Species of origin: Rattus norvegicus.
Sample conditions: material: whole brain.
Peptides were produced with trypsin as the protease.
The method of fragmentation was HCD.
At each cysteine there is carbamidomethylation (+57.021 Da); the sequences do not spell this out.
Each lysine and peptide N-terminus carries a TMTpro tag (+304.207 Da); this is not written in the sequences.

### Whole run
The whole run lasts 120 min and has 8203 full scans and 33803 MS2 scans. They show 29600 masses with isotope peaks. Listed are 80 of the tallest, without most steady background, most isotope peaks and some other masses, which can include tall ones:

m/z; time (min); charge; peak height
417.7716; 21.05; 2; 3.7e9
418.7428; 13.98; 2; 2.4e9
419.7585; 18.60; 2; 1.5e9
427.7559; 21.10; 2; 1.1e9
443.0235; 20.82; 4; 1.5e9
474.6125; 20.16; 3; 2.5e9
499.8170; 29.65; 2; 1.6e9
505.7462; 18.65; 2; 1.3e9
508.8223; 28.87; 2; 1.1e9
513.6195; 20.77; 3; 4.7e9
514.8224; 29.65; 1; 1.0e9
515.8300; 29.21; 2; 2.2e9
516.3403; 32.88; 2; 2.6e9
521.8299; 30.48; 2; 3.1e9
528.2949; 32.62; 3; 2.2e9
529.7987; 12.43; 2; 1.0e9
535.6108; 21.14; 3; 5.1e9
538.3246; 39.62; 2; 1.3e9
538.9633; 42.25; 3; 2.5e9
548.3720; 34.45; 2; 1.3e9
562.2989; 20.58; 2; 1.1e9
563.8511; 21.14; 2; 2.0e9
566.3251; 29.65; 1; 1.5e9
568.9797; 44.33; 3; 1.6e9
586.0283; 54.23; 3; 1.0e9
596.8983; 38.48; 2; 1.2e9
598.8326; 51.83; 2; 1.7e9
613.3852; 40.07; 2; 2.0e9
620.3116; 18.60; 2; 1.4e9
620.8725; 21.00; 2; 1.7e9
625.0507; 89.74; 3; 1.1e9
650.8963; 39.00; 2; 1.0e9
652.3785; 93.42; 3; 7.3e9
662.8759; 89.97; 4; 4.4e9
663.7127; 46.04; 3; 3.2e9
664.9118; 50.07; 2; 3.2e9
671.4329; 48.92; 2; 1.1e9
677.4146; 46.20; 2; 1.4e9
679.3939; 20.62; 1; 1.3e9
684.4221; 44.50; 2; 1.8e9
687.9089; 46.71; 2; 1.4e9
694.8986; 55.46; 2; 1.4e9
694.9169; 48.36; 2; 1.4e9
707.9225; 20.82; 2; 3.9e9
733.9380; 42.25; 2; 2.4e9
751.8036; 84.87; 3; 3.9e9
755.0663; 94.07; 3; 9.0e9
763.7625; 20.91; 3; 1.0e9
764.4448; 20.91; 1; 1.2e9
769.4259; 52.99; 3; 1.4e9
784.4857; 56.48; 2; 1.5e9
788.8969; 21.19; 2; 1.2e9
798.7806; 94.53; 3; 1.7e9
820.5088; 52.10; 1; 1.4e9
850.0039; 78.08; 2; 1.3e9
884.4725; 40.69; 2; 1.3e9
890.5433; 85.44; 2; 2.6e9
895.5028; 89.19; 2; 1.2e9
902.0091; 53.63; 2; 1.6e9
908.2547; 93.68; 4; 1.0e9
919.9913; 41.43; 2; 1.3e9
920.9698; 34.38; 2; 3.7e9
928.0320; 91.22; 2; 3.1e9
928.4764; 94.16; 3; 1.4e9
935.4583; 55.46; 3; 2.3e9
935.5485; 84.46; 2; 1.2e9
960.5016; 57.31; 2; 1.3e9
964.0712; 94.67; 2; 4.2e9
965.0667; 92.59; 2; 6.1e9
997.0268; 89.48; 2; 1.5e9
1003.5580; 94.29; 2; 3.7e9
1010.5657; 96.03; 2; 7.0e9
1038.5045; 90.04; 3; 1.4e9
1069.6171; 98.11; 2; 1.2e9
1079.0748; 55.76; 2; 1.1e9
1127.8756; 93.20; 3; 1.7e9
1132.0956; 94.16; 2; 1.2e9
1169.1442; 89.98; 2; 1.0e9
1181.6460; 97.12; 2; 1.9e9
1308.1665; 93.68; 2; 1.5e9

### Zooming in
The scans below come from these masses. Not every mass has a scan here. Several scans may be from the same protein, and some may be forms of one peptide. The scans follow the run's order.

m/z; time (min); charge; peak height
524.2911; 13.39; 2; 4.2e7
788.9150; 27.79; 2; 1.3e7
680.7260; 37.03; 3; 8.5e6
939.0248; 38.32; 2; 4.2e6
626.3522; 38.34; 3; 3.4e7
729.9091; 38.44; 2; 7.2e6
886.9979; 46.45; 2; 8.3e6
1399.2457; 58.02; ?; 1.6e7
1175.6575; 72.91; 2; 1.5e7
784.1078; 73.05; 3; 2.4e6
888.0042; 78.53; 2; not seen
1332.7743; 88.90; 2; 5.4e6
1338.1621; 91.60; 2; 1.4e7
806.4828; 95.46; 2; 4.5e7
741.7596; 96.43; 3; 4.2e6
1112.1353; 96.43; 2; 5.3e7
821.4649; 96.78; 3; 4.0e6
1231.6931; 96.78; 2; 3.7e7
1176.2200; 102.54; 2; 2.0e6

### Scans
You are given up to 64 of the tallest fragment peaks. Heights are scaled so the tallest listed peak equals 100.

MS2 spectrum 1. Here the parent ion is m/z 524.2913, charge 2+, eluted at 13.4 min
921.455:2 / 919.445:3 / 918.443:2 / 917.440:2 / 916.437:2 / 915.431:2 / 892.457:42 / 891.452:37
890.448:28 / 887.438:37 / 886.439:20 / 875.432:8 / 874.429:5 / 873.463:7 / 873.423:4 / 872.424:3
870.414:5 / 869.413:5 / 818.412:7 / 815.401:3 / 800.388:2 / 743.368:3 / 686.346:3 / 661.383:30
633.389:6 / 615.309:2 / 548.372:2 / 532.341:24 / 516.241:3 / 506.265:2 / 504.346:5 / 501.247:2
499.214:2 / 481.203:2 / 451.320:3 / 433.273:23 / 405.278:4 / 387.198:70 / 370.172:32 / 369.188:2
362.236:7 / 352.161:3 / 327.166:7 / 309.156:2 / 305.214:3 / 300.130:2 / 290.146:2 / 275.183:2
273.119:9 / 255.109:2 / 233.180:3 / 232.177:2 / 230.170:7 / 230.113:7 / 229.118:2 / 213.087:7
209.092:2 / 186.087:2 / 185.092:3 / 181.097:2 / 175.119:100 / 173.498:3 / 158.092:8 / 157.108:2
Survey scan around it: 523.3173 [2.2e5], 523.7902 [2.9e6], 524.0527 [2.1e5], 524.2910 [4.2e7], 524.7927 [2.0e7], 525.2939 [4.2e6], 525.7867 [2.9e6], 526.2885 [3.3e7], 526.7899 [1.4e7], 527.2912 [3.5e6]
What it could be:
1. GAVEPDR: 99%
Peak assignments:
175.12: y1
290.15: y2
387.20: y3
516.24: y4
615.31: y5
686.35: y6
362.24: b1
433.27: b2
532.34: b3
661.38: b4
873.46: b6
157.11: y1-H2O
158.09: y1-NH3
273.12: y2-NH3
369.19: y3-H2O
370.17: y3-NH3
499.21: y4-NH3
405.28: a2
504.35: a3
633.39: a4
185.09: internal PD-CO
213.09: internal PD
229.12: internal VE
305.21: tag ion

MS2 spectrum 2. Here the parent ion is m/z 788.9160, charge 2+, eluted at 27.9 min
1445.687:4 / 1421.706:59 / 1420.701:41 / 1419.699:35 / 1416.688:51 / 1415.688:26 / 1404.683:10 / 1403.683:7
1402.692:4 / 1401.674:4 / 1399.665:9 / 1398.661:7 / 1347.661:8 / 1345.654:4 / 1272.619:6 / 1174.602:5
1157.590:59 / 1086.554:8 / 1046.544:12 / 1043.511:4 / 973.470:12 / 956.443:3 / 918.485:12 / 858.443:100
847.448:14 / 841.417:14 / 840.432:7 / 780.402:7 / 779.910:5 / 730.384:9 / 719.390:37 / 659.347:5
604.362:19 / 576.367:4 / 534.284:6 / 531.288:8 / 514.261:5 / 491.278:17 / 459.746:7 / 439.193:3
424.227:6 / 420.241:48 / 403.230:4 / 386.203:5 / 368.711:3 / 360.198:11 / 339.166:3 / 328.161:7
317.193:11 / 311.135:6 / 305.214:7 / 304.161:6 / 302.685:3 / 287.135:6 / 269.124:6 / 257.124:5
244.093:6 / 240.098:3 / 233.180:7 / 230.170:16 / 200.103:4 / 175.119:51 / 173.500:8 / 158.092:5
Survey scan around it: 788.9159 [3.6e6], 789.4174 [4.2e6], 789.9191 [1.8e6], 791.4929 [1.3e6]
What it could be:
1. DALDQAQQVER: 99%
Peak assignments:
175.12: y1
304.16: y2
403.23: y3
531.29: y4
659.35: y5
730.38: y6
858.44: y7
973.47: y8
1086.55: y9
1157.59: y10
420.24: b1
491.28: b2
604.36: b3
719.39: b4
847.45: b5
918.49: b6
1046.54: b7
1174.60: b8
158.09: y1-NH3
287.14: y2-NH3
386.20: y3-NH3
514.26: y4-NH3
840.43: y7-H2O
841.42: y7-NH3
956.44: y8-NH3
576.37: a3
779.91: precursor-H2O^2
780.40: precursor-NH3^2
200.10: internal QA
244.09: internal DQ
257.12: internal QQ
328.16: internal QAQ
305.21: tag ion

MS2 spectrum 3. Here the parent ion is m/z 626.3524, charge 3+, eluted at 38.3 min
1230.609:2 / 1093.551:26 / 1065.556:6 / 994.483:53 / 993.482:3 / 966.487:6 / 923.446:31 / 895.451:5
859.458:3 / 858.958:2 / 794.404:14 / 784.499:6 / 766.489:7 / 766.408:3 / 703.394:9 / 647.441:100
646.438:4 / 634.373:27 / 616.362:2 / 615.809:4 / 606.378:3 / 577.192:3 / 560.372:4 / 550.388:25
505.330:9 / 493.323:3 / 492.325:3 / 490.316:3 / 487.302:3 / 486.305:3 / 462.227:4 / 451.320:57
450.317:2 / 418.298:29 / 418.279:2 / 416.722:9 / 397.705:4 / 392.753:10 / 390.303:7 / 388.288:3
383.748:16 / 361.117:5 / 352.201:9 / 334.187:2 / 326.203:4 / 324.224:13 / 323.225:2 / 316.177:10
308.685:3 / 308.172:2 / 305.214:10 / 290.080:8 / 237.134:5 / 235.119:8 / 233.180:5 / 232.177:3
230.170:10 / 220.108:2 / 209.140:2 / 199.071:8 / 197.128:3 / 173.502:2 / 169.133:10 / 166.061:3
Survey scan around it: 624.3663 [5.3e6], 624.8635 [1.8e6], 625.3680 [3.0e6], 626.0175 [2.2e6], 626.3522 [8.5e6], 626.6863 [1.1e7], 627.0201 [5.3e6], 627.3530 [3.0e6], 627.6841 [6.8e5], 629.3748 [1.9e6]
What it could be:
1. ISECEAVHPVK: 99%
Peak assignments:
451.32: y1
550.39: y2
647.44: y3
324.22: y3^2
784.50: y4
392.75: y4^2
418.30: b1
505.33: b2
634.37: b3
794.40: b4
923.45: b5
994.48: b6
1093.55: b7
1230.61: b8
615.81: b8^2
766.49: y4-H2O
616.36: b3-H2O
390.30: a1
606.38: a3
766.41: a4
895.45: a5
966.49: a6
1065.56: a7
169.13: internal PV-CO
197.13: internal PV
209.14: internal VH-CO
235.12: internal HP
237.13: internal VH
290.08: internal EC
308.17: internal AVH
334.19: internal VHP
361.12: internal CEA
305.21: tag ion

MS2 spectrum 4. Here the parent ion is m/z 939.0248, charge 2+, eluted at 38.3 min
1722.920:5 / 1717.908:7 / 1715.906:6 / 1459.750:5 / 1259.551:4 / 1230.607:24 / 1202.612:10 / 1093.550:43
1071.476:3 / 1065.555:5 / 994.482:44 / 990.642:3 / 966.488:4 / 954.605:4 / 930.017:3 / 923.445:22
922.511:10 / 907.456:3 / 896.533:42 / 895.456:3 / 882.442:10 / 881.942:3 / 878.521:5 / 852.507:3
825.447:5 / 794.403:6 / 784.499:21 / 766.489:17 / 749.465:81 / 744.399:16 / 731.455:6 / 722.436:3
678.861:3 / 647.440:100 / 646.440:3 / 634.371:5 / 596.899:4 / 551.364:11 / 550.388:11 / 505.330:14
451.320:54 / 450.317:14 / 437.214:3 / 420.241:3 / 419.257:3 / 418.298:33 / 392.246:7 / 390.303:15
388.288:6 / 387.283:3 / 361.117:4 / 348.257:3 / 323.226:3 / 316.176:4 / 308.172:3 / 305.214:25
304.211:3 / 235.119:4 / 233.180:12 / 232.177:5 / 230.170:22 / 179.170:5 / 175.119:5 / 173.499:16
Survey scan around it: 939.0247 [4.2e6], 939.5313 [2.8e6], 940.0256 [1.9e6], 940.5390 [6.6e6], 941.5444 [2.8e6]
Same neutral mass as scan 3, at another charge and at about the same time. Shared peaks include scan 3's b5, b6, b7, b8, y1, y2, y3 and y4.
What it could be:
1. ISECEAVHPVK: 99%
Peak assignments:
451.32: y1
550.39: y2
647.44: y3
784.50: y4
954.61: y6
1459.75: y10
418.30: b1
505.33: b2
634.37: b3
794.40: b4
923.45: b5
994.48: b6
1093.55: b7
1230.61: b8
766.49: y4-H2O
390.30: a1
895.46: a5
966.49: a6
1065.56: a7
1202.61: a8
930.02: precursor-H2O^2
235.12: internal HP
308.17: internal AVH
361.12: internal CEA
437.21: internal EAVH
305.21: tag ion

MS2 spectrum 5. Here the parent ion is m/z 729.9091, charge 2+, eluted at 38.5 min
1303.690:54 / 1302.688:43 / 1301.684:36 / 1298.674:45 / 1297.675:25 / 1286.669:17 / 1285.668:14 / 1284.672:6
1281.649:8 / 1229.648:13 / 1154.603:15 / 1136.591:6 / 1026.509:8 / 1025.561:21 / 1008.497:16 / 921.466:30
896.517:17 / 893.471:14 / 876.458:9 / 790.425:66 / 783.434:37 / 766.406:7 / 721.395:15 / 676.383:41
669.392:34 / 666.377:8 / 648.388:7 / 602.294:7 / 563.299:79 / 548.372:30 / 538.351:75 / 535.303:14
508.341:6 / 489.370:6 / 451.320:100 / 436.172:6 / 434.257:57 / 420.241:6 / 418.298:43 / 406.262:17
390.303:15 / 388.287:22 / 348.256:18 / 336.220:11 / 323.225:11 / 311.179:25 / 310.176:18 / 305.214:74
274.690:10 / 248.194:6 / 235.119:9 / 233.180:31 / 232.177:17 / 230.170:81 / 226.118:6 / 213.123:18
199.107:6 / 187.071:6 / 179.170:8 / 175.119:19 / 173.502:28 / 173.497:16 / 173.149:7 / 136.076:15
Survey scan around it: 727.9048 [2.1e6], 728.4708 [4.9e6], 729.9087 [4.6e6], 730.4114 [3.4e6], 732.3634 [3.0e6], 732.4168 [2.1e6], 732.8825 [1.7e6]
What it could be:
1. EELNMSK: 99%
Peak assignments:
451.32: y1
538.35: y2
669.39: y3
783.43: y4
896.52: y5
1025.56: y6
434.26: b1
563.30: b2
676.38: b3
790.43: b4
921.47: b5
1008.50: b6
766.41: y4-NH3
406.26: a1
535.30: a2
648.39: a3
893.47: a5
721.40: precursor-NH3^2
305.21: tag ion

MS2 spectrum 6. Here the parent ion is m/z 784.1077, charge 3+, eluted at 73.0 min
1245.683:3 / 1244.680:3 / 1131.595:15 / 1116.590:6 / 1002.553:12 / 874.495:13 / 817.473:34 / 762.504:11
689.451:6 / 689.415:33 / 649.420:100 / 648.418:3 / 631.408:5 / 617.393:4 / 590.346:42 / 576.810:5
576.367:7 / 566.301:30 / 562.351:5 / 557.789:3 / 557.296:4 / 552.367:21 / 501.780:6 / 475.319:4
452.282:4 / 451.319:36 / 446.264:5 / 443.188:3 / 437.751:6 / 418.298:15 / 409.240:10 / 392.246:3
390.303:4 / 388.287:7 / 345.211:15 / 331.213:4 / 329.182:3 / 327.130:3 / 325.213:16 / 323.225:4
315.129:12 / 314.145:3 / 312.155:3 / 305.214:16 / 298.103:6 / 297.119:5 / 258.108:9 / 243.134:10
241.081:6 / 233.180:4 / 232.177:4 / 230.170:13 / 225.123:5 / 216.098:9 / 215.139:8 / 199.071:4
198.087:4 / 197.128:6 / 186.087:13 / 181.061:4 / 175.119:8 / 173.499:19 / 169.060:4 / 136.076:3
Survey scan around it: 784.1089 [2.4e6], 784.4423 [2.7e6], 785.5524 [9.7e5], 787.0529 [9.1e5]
What it could be:
1. IGDVQGQELESQLPTK: 99%
Peak assignments:
451.32: y1
552.37: y2
649.42: y3
325.21: y3^2
762.50: y4
418.30: b1
475.32: b2
590.35: b3
689.42: b4
817.47: b5
874.50: b6
1002.55: b7
1131.60: b8
1244.68: b9
631.41: y3-H2O
390.30: a1
562.35: a3
186.09: internal QG
198.09: internal SQ-H2O
215.14: internal EL-CO
216.10: internal SQ
225.12: internal EL-H2O
243.13: internal EL
258.11: internal QE
297.12: internal GQE-H2O
314.15: internal QGQ
315.13: internal GQE
329.18: internal SQL
443.19: internal QGQE
305.21: tag ion
1245.68: b9 isotope

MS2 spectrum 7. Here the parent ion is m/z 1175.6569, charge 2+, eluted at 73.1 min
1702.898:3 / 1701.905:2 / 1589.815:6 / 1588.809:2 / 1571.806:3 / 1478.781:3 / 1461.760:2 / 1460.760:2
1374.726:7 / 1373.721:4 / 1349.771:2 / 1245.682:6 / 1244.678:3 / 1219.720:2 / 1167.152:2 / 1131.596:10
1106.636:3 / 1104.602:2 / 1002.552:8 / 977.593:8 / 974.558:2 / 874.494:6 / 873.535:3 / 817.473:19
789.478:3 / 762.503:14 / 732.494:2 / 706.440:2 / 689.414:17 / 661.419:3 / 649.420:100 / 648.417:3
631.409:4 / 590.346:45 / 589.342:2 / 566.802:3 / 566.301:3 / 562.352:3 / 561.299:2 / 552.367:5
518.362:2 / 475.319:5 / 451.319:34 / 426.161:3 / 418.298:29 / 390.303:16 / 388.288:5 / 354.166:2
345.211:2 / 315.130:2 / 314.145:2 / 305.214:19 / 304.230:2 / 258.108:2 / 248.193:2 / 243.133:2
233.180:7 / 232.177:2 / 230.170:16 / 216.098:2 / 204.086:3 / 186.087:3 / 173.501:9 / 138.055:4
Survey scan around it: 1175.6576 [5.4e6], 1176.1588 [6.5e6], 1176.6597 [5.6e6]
The same neutral mass as scan 6, in a different charge state and at about the same time. Shared peaks include that scan's b6, b7, b8, b9, y1, y2, y3 and y4.
What it could be:
1. IGDVQGQELESQLPTK: 99%
Peak assignments:
451.32: y1
552.37: y2
649.42: y3
762.50: y4
977.59: y6
1106.64: y7
1219.72: y8
418.30: b1
475.32: b2
590.35: b3
689.41: b4
817.47: b5
874.49: b6
1002.55: b7
1131.60: b8
1244.68: b9
1373.72: b10
1460.76: b11
1588.81: b12
1701.91: b13
631.41: y3-H2O
873.54: y5-NH3
390.30: a1
562.35: a3
661.42: a4
789.48: a5
974.56: a7
1167.15: precursor-NH3^2
186.09: internal QG
216.10: internal SQ
243.13: internal EL
258.11: internal QE
314.15: internal QGQ
315.13: internal GQE
305.21: tag ion
1461.76: b11 isotope

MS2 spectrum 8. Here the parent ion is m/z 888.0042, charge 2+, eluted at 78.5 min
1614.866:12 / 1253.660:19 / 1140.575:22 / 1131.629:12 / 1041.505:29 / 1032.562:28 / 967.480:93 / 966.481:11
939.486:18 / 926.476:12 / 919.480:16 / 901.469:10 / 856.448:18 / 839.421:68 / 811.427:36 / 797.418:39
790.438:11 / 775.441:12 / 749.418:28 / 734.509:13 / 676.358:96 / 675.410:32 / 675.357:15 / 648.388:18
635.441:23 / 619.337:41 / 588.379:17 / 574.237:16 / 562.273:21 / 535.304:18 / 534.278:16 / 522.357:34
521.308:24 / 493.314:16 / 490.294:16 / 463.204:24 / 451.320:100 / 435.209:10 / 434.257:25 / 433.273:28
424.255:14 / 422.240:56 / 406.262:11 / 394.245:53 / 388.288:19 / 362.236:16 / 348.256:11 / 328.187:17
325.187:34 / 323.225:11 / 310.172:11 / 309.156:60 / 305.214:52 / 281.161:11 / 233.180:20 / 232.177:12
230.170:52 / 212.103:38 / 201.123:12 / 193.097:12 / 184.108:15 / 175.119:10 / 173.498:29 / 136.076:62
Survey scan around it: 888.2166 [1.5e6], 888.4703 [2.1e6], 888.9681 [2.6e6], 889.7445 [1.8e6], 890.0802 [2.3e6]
What it could be:
1. ETLYDDVLAK: 99%
Peak assignments:
451.32: y1
522.36: y2
635.44: y3
734.51: y4
434.26: b1
535.30: b2
648.39: b3
926.48: b5
1041.51: b6
1140.58: b7
1253.66: b8
406.26: a1
328.19: internal DVL
136.08: imm. Y
305.21: tag ion

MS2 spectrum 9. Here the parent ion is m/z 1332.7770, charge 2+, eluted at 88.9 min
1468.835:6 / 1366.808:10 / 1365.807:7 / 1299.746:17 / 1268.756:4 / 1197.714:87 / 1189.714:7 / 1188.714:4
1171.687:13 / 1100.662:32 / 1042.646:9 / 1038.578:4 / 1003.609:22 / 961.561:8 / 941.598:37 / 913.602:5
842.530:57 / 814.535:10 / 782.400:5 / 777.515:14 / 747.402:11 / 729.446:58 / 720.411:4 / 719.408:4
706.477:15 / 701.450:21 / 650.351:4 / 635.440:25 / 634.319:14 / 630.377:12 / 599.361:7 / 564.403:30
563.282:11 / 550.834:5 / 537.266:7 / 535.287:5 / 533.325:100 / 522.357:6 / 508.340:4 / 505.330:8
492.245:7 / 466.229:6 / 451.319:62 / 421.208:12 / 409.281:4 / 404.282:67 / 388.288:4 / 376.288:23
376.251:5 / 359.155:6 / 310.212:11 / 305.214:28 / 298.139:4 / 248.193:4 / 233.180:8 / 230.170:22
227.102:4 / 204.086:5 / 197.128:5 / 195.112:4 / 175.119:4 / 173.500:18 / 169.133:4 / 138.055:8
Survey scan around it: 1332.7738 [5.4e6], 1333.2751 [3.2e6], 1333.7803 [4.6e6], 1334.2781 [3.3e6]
What it could be:
1. VEPVLVTEQPAPPPEAAALK: 99%
Peak assignments:
451.32: y1
564.40: y2
635.44: y3
706.48: y4
777.52: y5
1003.61: y7
1100.66: y8
1197.71: y9
1268.76: y10
1365.81: y11
404.28: b1
533.33: b2
630.38: b3
729.45: b4
842.53: b5
941.60: b6
1042.65: b7
1171.69: b8
1299.75: b9
376.29: a1
505.33: a2
701.45: a4
814.54: a5
913.60: a6
169.13: internal PV-CO
195.11: internal PP
197.13: internal PV
227.10: internal EP
298.14: internal PEA
310.21: internal PVL
359.16: internal TEQ
409.28: internal PVLV
421.21: internal PPPE
466.23: internal PPEAA
492.25: internal PPPEA
537.27: internal PPEAAA
563.28: internal PPPEAA
305.21: tag ion
1366.81: y11 isotope

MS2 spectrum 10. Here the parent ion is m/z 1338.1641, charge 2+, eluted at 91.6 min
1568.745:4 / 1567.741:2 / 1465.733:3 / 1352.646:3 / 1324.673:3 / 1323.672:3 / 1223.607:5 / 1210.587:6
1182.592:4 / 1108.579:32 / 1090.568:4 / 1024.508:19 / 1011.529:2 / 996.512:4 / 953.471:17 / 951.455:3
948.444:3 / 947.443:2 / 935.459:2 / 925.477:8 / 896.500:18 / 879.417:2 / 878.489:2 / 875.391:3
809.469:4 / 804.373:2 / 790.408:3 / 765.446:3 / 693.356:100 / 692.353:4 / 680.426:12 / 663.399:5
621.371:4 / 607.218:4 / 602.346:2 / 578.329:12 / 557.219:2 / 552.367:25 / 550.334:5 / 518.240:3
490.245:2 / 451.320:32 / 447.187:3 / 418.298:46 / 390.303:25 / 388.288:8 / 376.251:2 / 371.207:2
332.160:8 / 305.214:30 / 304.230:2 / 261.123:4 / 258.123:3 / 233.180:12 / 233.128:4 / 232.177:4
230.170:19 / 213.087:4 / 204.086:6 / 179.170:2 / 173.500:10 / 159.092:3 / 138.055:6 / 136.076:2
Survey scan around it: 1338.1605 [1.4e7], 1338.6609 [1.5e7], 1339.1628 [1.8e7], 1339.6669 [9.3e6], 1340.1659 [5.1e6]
What it could be:
1. ICDPYAWLEDPDSEQTK: 99%
Peak assignments:
451.32: y1
552.37: y2
680.43: y3
809.47: y4
896.50: y5
1011.53: y6
1108.58: y7
1223.61: y8
1352.65: y9
1465.73: y10
418.30: b1
578.33: b2
693.36: b3
790.41: b4
953.47: b5
1024.51: b6
1210.59: b7
1323.67: b8
1567.74: b10
663.40: y3-NH3
878.49: y5-H2O
1090.57: y7-H2O
935.46: b5-H2O
390.30: a1
550.33: a2
925.48: a5
996.51: a6
1182.59: a7
213.09: internal DP
233.13: internal PY-CO
258.12: internal AW
261.12: internal PY
332.16: internal PYA
371.21: internal AWL
447.19: internal DPYA
518.24: internal PYAW
557.22: internal PDSEQ
136.08: imm. Y
159.09: imm. W
305.21: tag ion
1324.67: b8 isotope

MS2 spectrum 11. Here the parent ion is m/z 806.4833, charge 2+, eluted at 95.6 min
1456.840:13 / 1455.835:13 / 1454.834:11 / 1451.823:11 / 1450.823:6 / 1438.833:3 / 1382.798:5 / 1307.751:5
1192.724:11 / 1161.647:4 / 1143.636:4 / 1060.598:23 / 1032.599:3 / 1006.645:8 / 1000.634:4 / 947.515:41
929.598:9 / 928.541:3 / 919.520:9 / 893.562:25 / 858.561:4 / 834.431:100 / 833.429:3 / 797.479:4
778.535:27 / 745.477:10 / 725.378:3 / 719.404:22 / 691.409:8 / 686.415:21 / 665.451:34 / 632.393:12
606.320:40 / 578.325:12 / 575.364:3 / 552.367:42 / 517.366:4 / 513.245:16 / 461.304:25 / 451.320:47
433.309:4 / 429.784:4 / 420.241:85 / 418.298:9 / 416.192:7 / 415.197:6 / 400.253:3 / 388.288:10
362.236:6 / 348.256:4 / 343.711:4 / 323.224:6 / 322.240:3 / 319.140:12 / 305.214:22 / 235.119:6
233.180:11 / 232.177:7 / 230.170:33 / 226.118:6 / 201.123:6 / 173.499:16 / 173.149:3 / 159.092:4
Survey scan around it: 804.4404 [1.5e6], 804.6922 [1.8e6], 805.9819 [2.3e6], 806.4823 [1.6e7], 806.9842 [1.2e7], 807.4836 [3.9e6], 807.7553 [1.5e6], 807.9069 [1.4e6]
What it could be:
1. DWIDILTK: 99%
Peak assignments:
451.32: y1
552.37: y2
665.45: y3
778.54: y4
893.56: y5
1006.65: y6
1192.72: y7
420.24: b1
606.32: b2
719.40: b3
834.43: b4
947.52: b5
1060.60: b6
1161.65: b7
433.31: y1-H2O
1143.64: b7-H2O
578.33: a2
691.41: a3
919.52: a5
1032.60: a6
797.48: precursor-H2O^2
415.20: internal WID
159.09: imm. W
305.21: tag ion

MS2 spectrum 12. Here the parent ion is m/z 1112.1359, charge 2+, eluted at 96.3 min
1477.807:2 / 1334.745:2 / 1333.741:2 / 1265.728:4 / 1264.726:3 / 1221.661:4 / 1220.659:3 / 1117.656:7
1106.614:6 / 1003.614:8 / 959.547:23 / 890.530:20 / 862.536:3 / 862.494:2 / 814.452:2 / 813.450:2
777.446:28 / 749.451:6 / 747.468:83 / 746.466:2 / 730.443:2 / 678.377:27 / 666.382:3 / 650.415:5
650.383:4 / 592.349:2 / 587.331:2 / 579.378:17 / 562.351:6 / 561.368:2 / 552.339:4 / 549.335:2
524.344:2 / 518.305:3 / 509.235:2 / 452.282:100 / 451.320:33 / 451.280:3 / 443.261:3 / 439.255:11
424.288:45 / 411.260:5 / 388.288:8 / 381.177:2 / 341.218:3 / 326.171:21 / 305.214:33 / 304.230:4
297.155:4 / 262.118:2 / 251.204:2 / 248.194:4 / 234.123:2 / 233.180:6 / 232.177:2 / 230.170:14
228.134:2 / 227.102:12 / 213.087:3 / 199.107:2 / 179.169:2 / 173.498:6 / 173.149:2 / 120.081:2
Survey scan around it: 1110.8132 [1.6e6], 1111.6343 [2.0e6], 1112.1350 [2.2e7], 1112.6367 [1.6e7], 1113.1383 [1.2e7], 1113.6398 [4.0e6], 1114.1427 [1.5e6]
What it could be:
1. FPEVIINFPDPAQK: 99%
Peak assignments:
451.32: y1
579.38: y2
650.42: y3
747.47: y4
862.49: y5
959.55: y6
1106.61: y7
1220.66: y8
1333.74: y9
452.28: b1
549.34: b2
678.38: b3
777.45: b4
890.53: b5
1003.61: b6
1117.66: b7
1264.73: b8
561.37: y2-H2O
562.35: y2-NH3
730.44: y4-NH3
424.29: a1
650.38: a3
749.45: a4
862.54: a5
199.11: internal PE-CO
213.09: internal PD
227.10: internal PE
228.13: internal IN
234.12: internal NF-CO
262.12: internal NF
297.16: internal PAQ
326.17: internal PEV
341.22: internal IIN
381.18: internal PDPA
439.26: internal PEVI
509.24: internal PDPAQ
552.34: internal PEVII
666.38: internal PEVIIN
120.08: imm. F
305.21: tag ion
1265.73: b8 isotope
1334.75: y9 isotope

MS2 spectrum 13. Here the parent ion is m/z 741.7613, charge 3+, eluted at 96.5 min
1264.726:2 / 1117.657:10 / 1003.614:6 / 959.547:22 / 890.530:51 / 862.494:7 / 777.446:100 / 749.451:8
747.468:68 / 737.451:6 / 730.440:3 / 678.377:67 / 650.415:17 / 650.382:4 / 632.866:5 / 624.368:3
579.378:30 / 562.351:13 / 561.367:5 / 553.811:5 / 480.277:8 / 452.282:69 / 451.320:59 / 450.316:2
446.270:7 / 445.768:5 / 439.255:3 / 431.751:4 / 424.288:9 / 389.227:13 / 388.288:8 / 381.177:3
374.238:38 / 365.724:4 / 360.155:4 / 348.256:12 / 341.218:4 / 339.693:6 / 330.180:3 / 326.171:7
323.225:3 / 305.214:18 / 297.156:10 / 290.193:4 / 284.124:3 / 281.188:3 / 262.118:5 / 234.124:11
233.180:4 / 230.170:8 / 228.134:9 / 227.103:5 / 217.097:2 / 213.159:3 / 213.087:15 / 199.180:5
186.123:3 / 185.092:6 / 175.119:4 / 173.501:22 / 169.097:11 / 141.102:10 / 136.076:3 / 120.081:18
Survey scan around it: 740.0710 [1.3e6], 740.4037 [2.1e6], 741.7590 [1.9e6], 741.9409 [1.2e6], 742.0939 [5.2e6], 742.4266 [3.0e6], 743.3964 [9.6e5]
The same neutral mass as scan 12, at another charge and at about the same time. Shared peaks include that scan's b7, b8, y1, y2, y3, y4, y5 and y6.
What it could be:
1. FPEVIINFPDPAQK: 99%
Peak assignments:
451.32: y1
579.38: y2
290.19: y2^2
650.42: y3
747.47: y4
374.24: y4^2
862.49: y5
431.75: y5^2
959.55: y6
480.28: y6^2
553.81: y7^2
452.28: b1
678.38: b3
777.45: b4
890.53: b5
1003.61: b6
1117.66: b7
1264.73: b8
561.37: y2-H2O
562.35: y2-NH3
730.44: y4-NH3
365.72: y4-NH3^2
424.29: a1
650.38: a3
749.45: a4
141.10: internal PA-CO
169.10: internal PA
185.09: internal PD-CO
213.09: internal PD
213.16: internal VI
227.10: internal PE
228.13: internal IN
234.12: internal NF-CO
262.12: internal NF
284.12: internal DPA
297.16: internal PAQ
326.17: internal PEV
341.22: internal IIN
360.16: internal FPD
381.18: internal PDPA
439.26: internal PEVI
120.08: imm. F
305.21: tag ion

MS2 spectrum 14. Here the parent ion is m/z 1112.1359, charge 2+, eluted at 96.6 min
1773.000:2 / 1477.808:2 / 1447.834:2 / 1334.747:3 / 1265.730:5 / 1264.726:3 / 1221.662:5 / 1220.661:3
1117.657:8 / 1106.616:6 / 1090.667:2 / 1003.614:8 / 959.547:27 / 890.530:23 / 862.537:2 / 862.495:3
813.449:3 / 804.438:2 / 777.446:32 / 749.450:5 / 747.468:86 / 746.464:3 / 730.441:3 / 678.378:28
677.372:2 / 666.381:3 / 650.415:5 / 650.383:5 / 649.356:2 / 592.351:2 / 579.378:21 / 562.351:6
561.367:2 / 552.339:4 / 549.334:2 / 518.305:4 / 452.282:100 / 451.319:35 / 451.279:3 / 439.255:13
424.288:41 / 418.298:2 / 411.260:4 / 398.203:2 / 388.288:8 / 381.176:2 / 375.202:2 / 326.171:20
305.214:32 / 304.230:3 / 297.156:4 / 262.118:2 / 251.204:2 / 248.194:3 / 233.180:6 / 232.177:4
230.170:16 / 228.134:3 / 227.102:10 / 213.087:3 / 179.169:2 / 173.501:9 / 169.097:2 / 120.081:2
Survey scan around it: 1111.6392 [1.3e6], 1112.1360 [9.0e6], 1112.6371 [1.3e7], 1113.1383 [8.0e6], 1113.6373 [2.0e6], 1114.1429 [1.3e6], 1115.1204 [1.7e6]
Same precursor as scan 12 and at about the same time. Recurring here: scan 12's y1, y2, y3, y4, y5, y6, y7 and y8.
What it could be:
1. FPEVIINFPDPAQK: 99%
Peak assignments:
451.32: y1
579.38: y2
650.42: y3
747.47: y4
862.50: y5
959.55: y6
1106.62: y7
1220.66: y8
452.28: b1
549.33: b2
678.38: b3
777.45: b4
890.53: b5
1003.61: b6
1117.66: b7
1264.73: b8
561.37: y2-H2O
562.35: y2-NH3
730.44: y4-NH3
424.29: a1
650.38: a3
749.45: a4
862.54: a5
169.10: internal PA
213.09: internal PD
227.10: internal PE
228.13: internal IN
262.12: internal NF
297.16: internal PAQ
326.17: internal PEV
375.20: internal INF
381.18: internal PDPA
439.26: internal PEVI
552.34: internal PEVII
666.38: internal PEVIIN
120.08: imm. F
305.21: tag ion

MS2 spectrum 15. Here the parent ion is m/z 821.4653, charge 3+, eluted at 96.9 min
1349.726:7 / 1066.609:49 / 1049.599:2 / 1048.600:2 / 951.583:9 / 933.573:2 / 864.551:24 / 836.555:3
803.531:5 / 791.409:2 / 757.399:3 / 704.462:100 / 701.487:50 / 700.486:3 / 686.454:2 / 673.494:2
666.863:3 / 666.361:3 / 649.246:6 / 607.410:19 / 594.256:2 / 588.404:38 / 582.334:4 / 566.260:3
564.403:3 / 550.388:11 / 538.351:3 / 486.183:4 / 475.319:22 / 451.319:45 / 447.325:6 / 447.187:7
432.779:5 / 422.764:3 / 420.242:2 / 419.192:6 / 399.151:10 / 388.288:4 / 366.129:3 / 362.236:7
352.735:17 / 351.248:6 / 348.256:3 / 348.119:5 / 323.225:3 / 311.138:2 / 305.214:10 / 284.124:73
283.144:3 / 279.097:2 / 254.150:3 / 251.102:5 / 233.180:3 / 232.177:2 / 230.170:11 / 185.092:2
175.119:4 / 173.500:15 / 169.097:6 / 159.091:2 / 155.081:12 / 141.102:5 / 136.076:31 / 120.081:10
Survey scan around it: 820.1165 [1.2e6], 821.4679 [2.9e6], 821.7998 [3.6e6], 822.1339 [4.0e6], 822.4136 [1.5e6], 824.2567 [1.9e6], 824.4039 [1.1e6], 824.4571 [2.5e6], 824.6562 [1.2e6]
What it could be:
1. GIILYSDPADYFVPGVK: 99%
Peak assignments:
451.32: y1
550.39: y2
607.41: y3
704.46: y4
352.74: y4^2
803.53: y5
362.24: b1
475.32: b2
588.40: b3
701.49: b4
864.55: b5
951.58: b6
1066.61: b7
1349.73: b10
686.45: y4-H2O
791.41: y12-NH3^2
933.57: b6-H2O
1048.60: b7-H2O
447.33: a2
673.49: a4
836.56: a5
141.10: internal PA-CO
155.08: internal PG
169.10: internal PA
251.10: internal YS
254.15: internal VPG
279.10: internal DY
283.14: internal YF-CO
284.12: internal DPA
311.14: internal YF
348.12: internal YSD-H2O
366.13: internal YSD
399.15: internal DPAD
447.19: internal PADY
594.26: internal PADYF
120.08: imm. F
136.08: imm. Y
305.21: tag ion
1049.60: b7-H2O isotope

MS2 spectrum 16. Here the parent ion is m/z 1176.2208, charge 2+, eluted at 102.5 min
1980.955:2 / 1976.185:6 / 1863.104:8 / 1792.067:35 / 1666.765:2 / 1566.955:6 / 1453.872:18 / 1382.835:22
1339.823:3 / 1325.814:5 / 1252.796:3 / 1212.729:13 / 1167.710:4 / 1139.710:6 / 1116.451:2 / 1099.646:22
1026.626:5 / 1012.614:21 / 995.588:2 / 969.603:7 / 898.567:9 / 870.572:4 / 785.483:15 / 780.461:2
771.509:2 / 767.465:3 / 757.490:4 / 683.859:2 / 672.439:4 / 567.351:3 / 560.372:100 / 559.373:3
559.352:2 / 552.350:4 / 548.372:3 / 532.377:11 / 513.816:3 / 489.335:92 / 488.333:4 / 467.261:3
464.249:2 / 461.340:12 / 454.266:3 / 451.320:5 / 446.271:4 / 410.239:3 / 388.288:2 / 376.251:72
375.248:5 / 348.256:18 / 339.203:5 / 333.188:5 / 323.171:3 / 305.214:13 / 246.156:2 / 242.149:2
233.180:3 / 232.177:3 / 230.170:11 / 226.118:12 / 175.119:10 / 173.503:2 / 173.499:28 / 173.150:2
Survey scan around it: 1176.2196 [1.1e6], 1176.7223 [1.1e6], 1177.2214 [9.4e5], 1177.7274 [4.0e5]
What it could be:
1. ALAPQLAGLLSPGSVLLLSAR: 99%
Peak assignments:
175.12: y1
246.16: y2
333.19: y3
446.27: y4
559.35: y5
672.44: y6
771.51: y7
1012.61: y10
1099.65: y11
1212.73: y12
1325.81: y13
1382.84: y14
1453.87: y15
1566.96: y16
1792.07: y18
1863.10: y19
1976.19: y20
376.25: b1
489.34: b2
560.37: b3
785.48: b5
898.57: b6
969.60: b7
1026.63: b8
1139.71: b9
1252.80: b10
1339.82: b11
995.59: y10-NH3
767.47: b5-H2O
348.26: a1
461.34: a2
532.38: a3
757.49: a5
870.57: a6
1167.71: precursor-NH3^2
226.12: internal PQ
242.15: internal QL
339.20: internal PQL
410.24: internal LAPQ
454.27: internal PGSVL
467.26: internal PQLAG
567.35: internal PGSVLL
305.21: tag ion

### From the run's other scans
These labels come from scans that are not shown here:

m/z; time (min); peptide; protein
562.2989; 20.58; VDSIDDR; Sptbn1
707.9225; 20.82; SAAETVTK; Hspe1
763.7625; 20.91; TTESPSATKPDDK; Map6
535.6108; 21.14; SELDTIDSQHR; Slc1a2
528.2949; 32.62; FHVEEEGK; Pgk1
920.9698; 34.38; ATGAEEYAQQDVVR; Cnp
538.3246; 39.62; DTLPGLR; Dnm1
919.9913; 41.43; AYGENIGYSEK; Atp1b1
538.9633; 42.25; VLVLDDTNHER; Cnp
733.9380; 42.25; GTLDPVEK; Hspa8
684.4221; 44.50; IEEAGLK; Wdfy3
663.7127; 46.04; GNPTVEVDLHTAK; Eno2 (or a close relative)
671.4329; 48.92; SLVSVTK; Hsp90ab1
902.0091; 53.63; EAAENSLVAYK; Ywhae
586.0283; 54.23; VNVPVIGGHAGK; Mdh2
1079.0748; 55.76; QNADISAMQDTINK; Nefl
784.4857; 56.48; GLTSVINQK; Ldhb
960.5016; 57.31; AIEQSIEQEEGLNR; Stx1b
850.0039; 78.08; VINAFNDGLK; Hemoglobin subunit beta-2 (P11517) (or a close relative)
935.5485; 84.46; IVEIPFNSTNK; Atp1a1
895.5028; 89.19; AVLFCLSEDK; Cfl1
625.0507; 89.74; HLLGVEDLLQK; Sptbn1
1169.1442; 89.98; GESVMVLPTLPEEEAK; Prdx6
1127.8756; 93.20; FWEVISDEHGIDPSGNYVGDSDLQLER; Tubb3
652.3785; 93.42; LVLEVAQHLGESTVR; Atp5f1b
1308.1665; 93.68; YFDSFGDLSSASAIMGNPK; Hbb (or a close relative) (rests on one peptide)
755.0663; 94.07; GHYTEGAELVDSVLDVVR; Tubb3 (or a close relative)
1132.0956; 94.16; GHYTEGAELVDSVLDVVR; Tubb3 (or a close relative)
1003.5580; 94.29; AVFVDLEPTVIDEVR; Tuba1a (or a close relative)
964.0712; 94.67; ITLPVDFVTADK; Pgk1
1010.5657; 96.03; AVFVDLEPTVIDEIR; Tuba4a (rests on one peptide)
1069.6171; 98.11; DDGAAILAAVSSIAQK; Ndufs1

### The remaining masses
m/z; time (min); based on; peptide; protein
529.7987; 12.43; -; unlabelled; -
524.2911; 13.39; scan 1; GAVEPDR; Folh1 (or a close relative)
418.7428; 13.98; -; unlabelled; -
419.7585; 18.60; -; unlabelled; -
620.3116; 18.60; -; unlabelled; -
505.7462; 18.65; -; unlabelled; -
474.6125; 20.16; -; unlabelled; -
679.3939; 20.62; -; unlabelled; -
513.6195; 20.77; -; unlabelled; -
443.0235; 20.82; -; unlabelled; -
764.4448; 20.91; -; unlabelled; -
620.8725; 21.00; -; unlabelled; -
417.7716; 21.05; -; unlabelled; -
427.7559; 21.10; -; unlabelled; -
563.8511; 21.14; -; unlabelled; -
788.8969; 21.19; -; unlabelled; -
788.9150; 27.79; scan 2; DALDQAQQVER; Clip2
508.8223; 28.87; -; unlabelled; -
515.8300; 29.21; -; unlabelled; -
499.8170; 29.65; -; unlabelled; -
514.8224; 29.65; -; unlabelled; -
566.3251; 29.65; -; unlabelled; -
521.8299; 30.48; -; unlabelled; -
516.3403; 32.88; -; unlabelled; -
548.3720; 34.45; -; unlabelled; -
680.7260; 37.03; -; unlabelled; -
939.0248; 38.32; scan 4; ISECEAVHPVK; Mlycd
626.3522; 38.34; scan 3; ISECEAVHPVK; Mlycd
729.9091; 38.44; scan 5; EELNMSK; Vcpip1
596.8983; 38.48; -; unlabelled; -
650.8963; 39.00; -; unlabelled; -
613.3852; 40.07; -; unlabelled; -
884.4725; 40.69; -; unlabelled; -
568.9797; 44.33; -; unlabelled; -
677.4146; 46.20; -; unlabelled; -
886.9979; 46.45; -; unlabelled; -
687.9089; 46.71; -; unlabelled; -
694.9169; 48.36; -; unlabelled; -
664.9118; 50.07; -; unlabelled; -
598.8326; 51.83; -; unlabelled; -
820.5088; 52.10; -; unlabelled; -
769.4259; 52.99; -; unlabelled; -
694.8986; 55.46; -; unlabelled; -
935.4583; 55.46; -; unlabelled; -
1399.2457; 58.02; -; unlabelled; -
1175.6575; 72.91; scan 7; IGDVQGQELESQLPTK; Vcpip1
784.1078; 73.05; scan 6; IGDVQGQELESQLPTK; Vcpip1
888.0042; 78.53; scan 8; ETLYDDVLAK; Ktn1
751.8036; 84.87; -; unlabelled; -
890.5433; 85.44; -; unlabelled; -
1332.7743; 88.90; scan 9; VEPVLVTEQPAPPPEAAALK; Ktn1
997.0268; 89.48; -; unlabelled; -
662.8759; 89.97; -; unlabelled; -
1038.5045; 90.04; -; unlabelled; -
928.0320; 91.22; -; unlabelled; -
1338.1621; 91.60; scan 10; ICDPYAWLEDPDSEQTK; Prep
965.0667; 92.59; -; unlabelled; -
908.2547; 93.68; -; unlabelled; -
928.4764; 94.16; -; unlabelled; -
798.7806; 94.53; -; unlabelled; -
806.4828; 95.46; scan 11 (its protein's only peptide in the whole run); DWIDILTK; Rasa3 (rests on one peptide)
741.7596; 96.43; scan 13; FPEVIINFPDPAQK; Hdlbp
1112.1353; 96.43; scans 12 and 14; FPEVIINFPDPAQK; Hdlbp
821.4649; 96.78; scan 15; GIILYSDPADYFVPGVK; Folh1
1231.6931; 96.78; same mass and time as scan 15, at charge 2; GIILYSDPADYFVPGVK; Folh1
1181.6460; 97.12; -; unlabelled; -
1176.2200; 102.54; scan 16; ALAPQLAGLLSPGSVLLLSAR; Spr

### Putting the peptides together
- Scans 1 and 15: 2 peptides of Glutamate carboxypeptidase 2 (Folh1, P70627). These scans cover residues 226-242 and 366-372 of its 752 residues. 1 of the peptides could also come from a close relative.
- Scans 5, 6 and 7: 2 peptides of Deubiquitinating protein VCPIP1 (Vcpip1, Q8CF97). These scans cover residues 675-690 and 704-710 of its 1221 residues.
- Scans 8 and 9: 2 peptides of Kinectin 1 (Ktn1, A0A8I6A4W2). These scans cover residues 31-40 and 143-162 of its 1325 residues.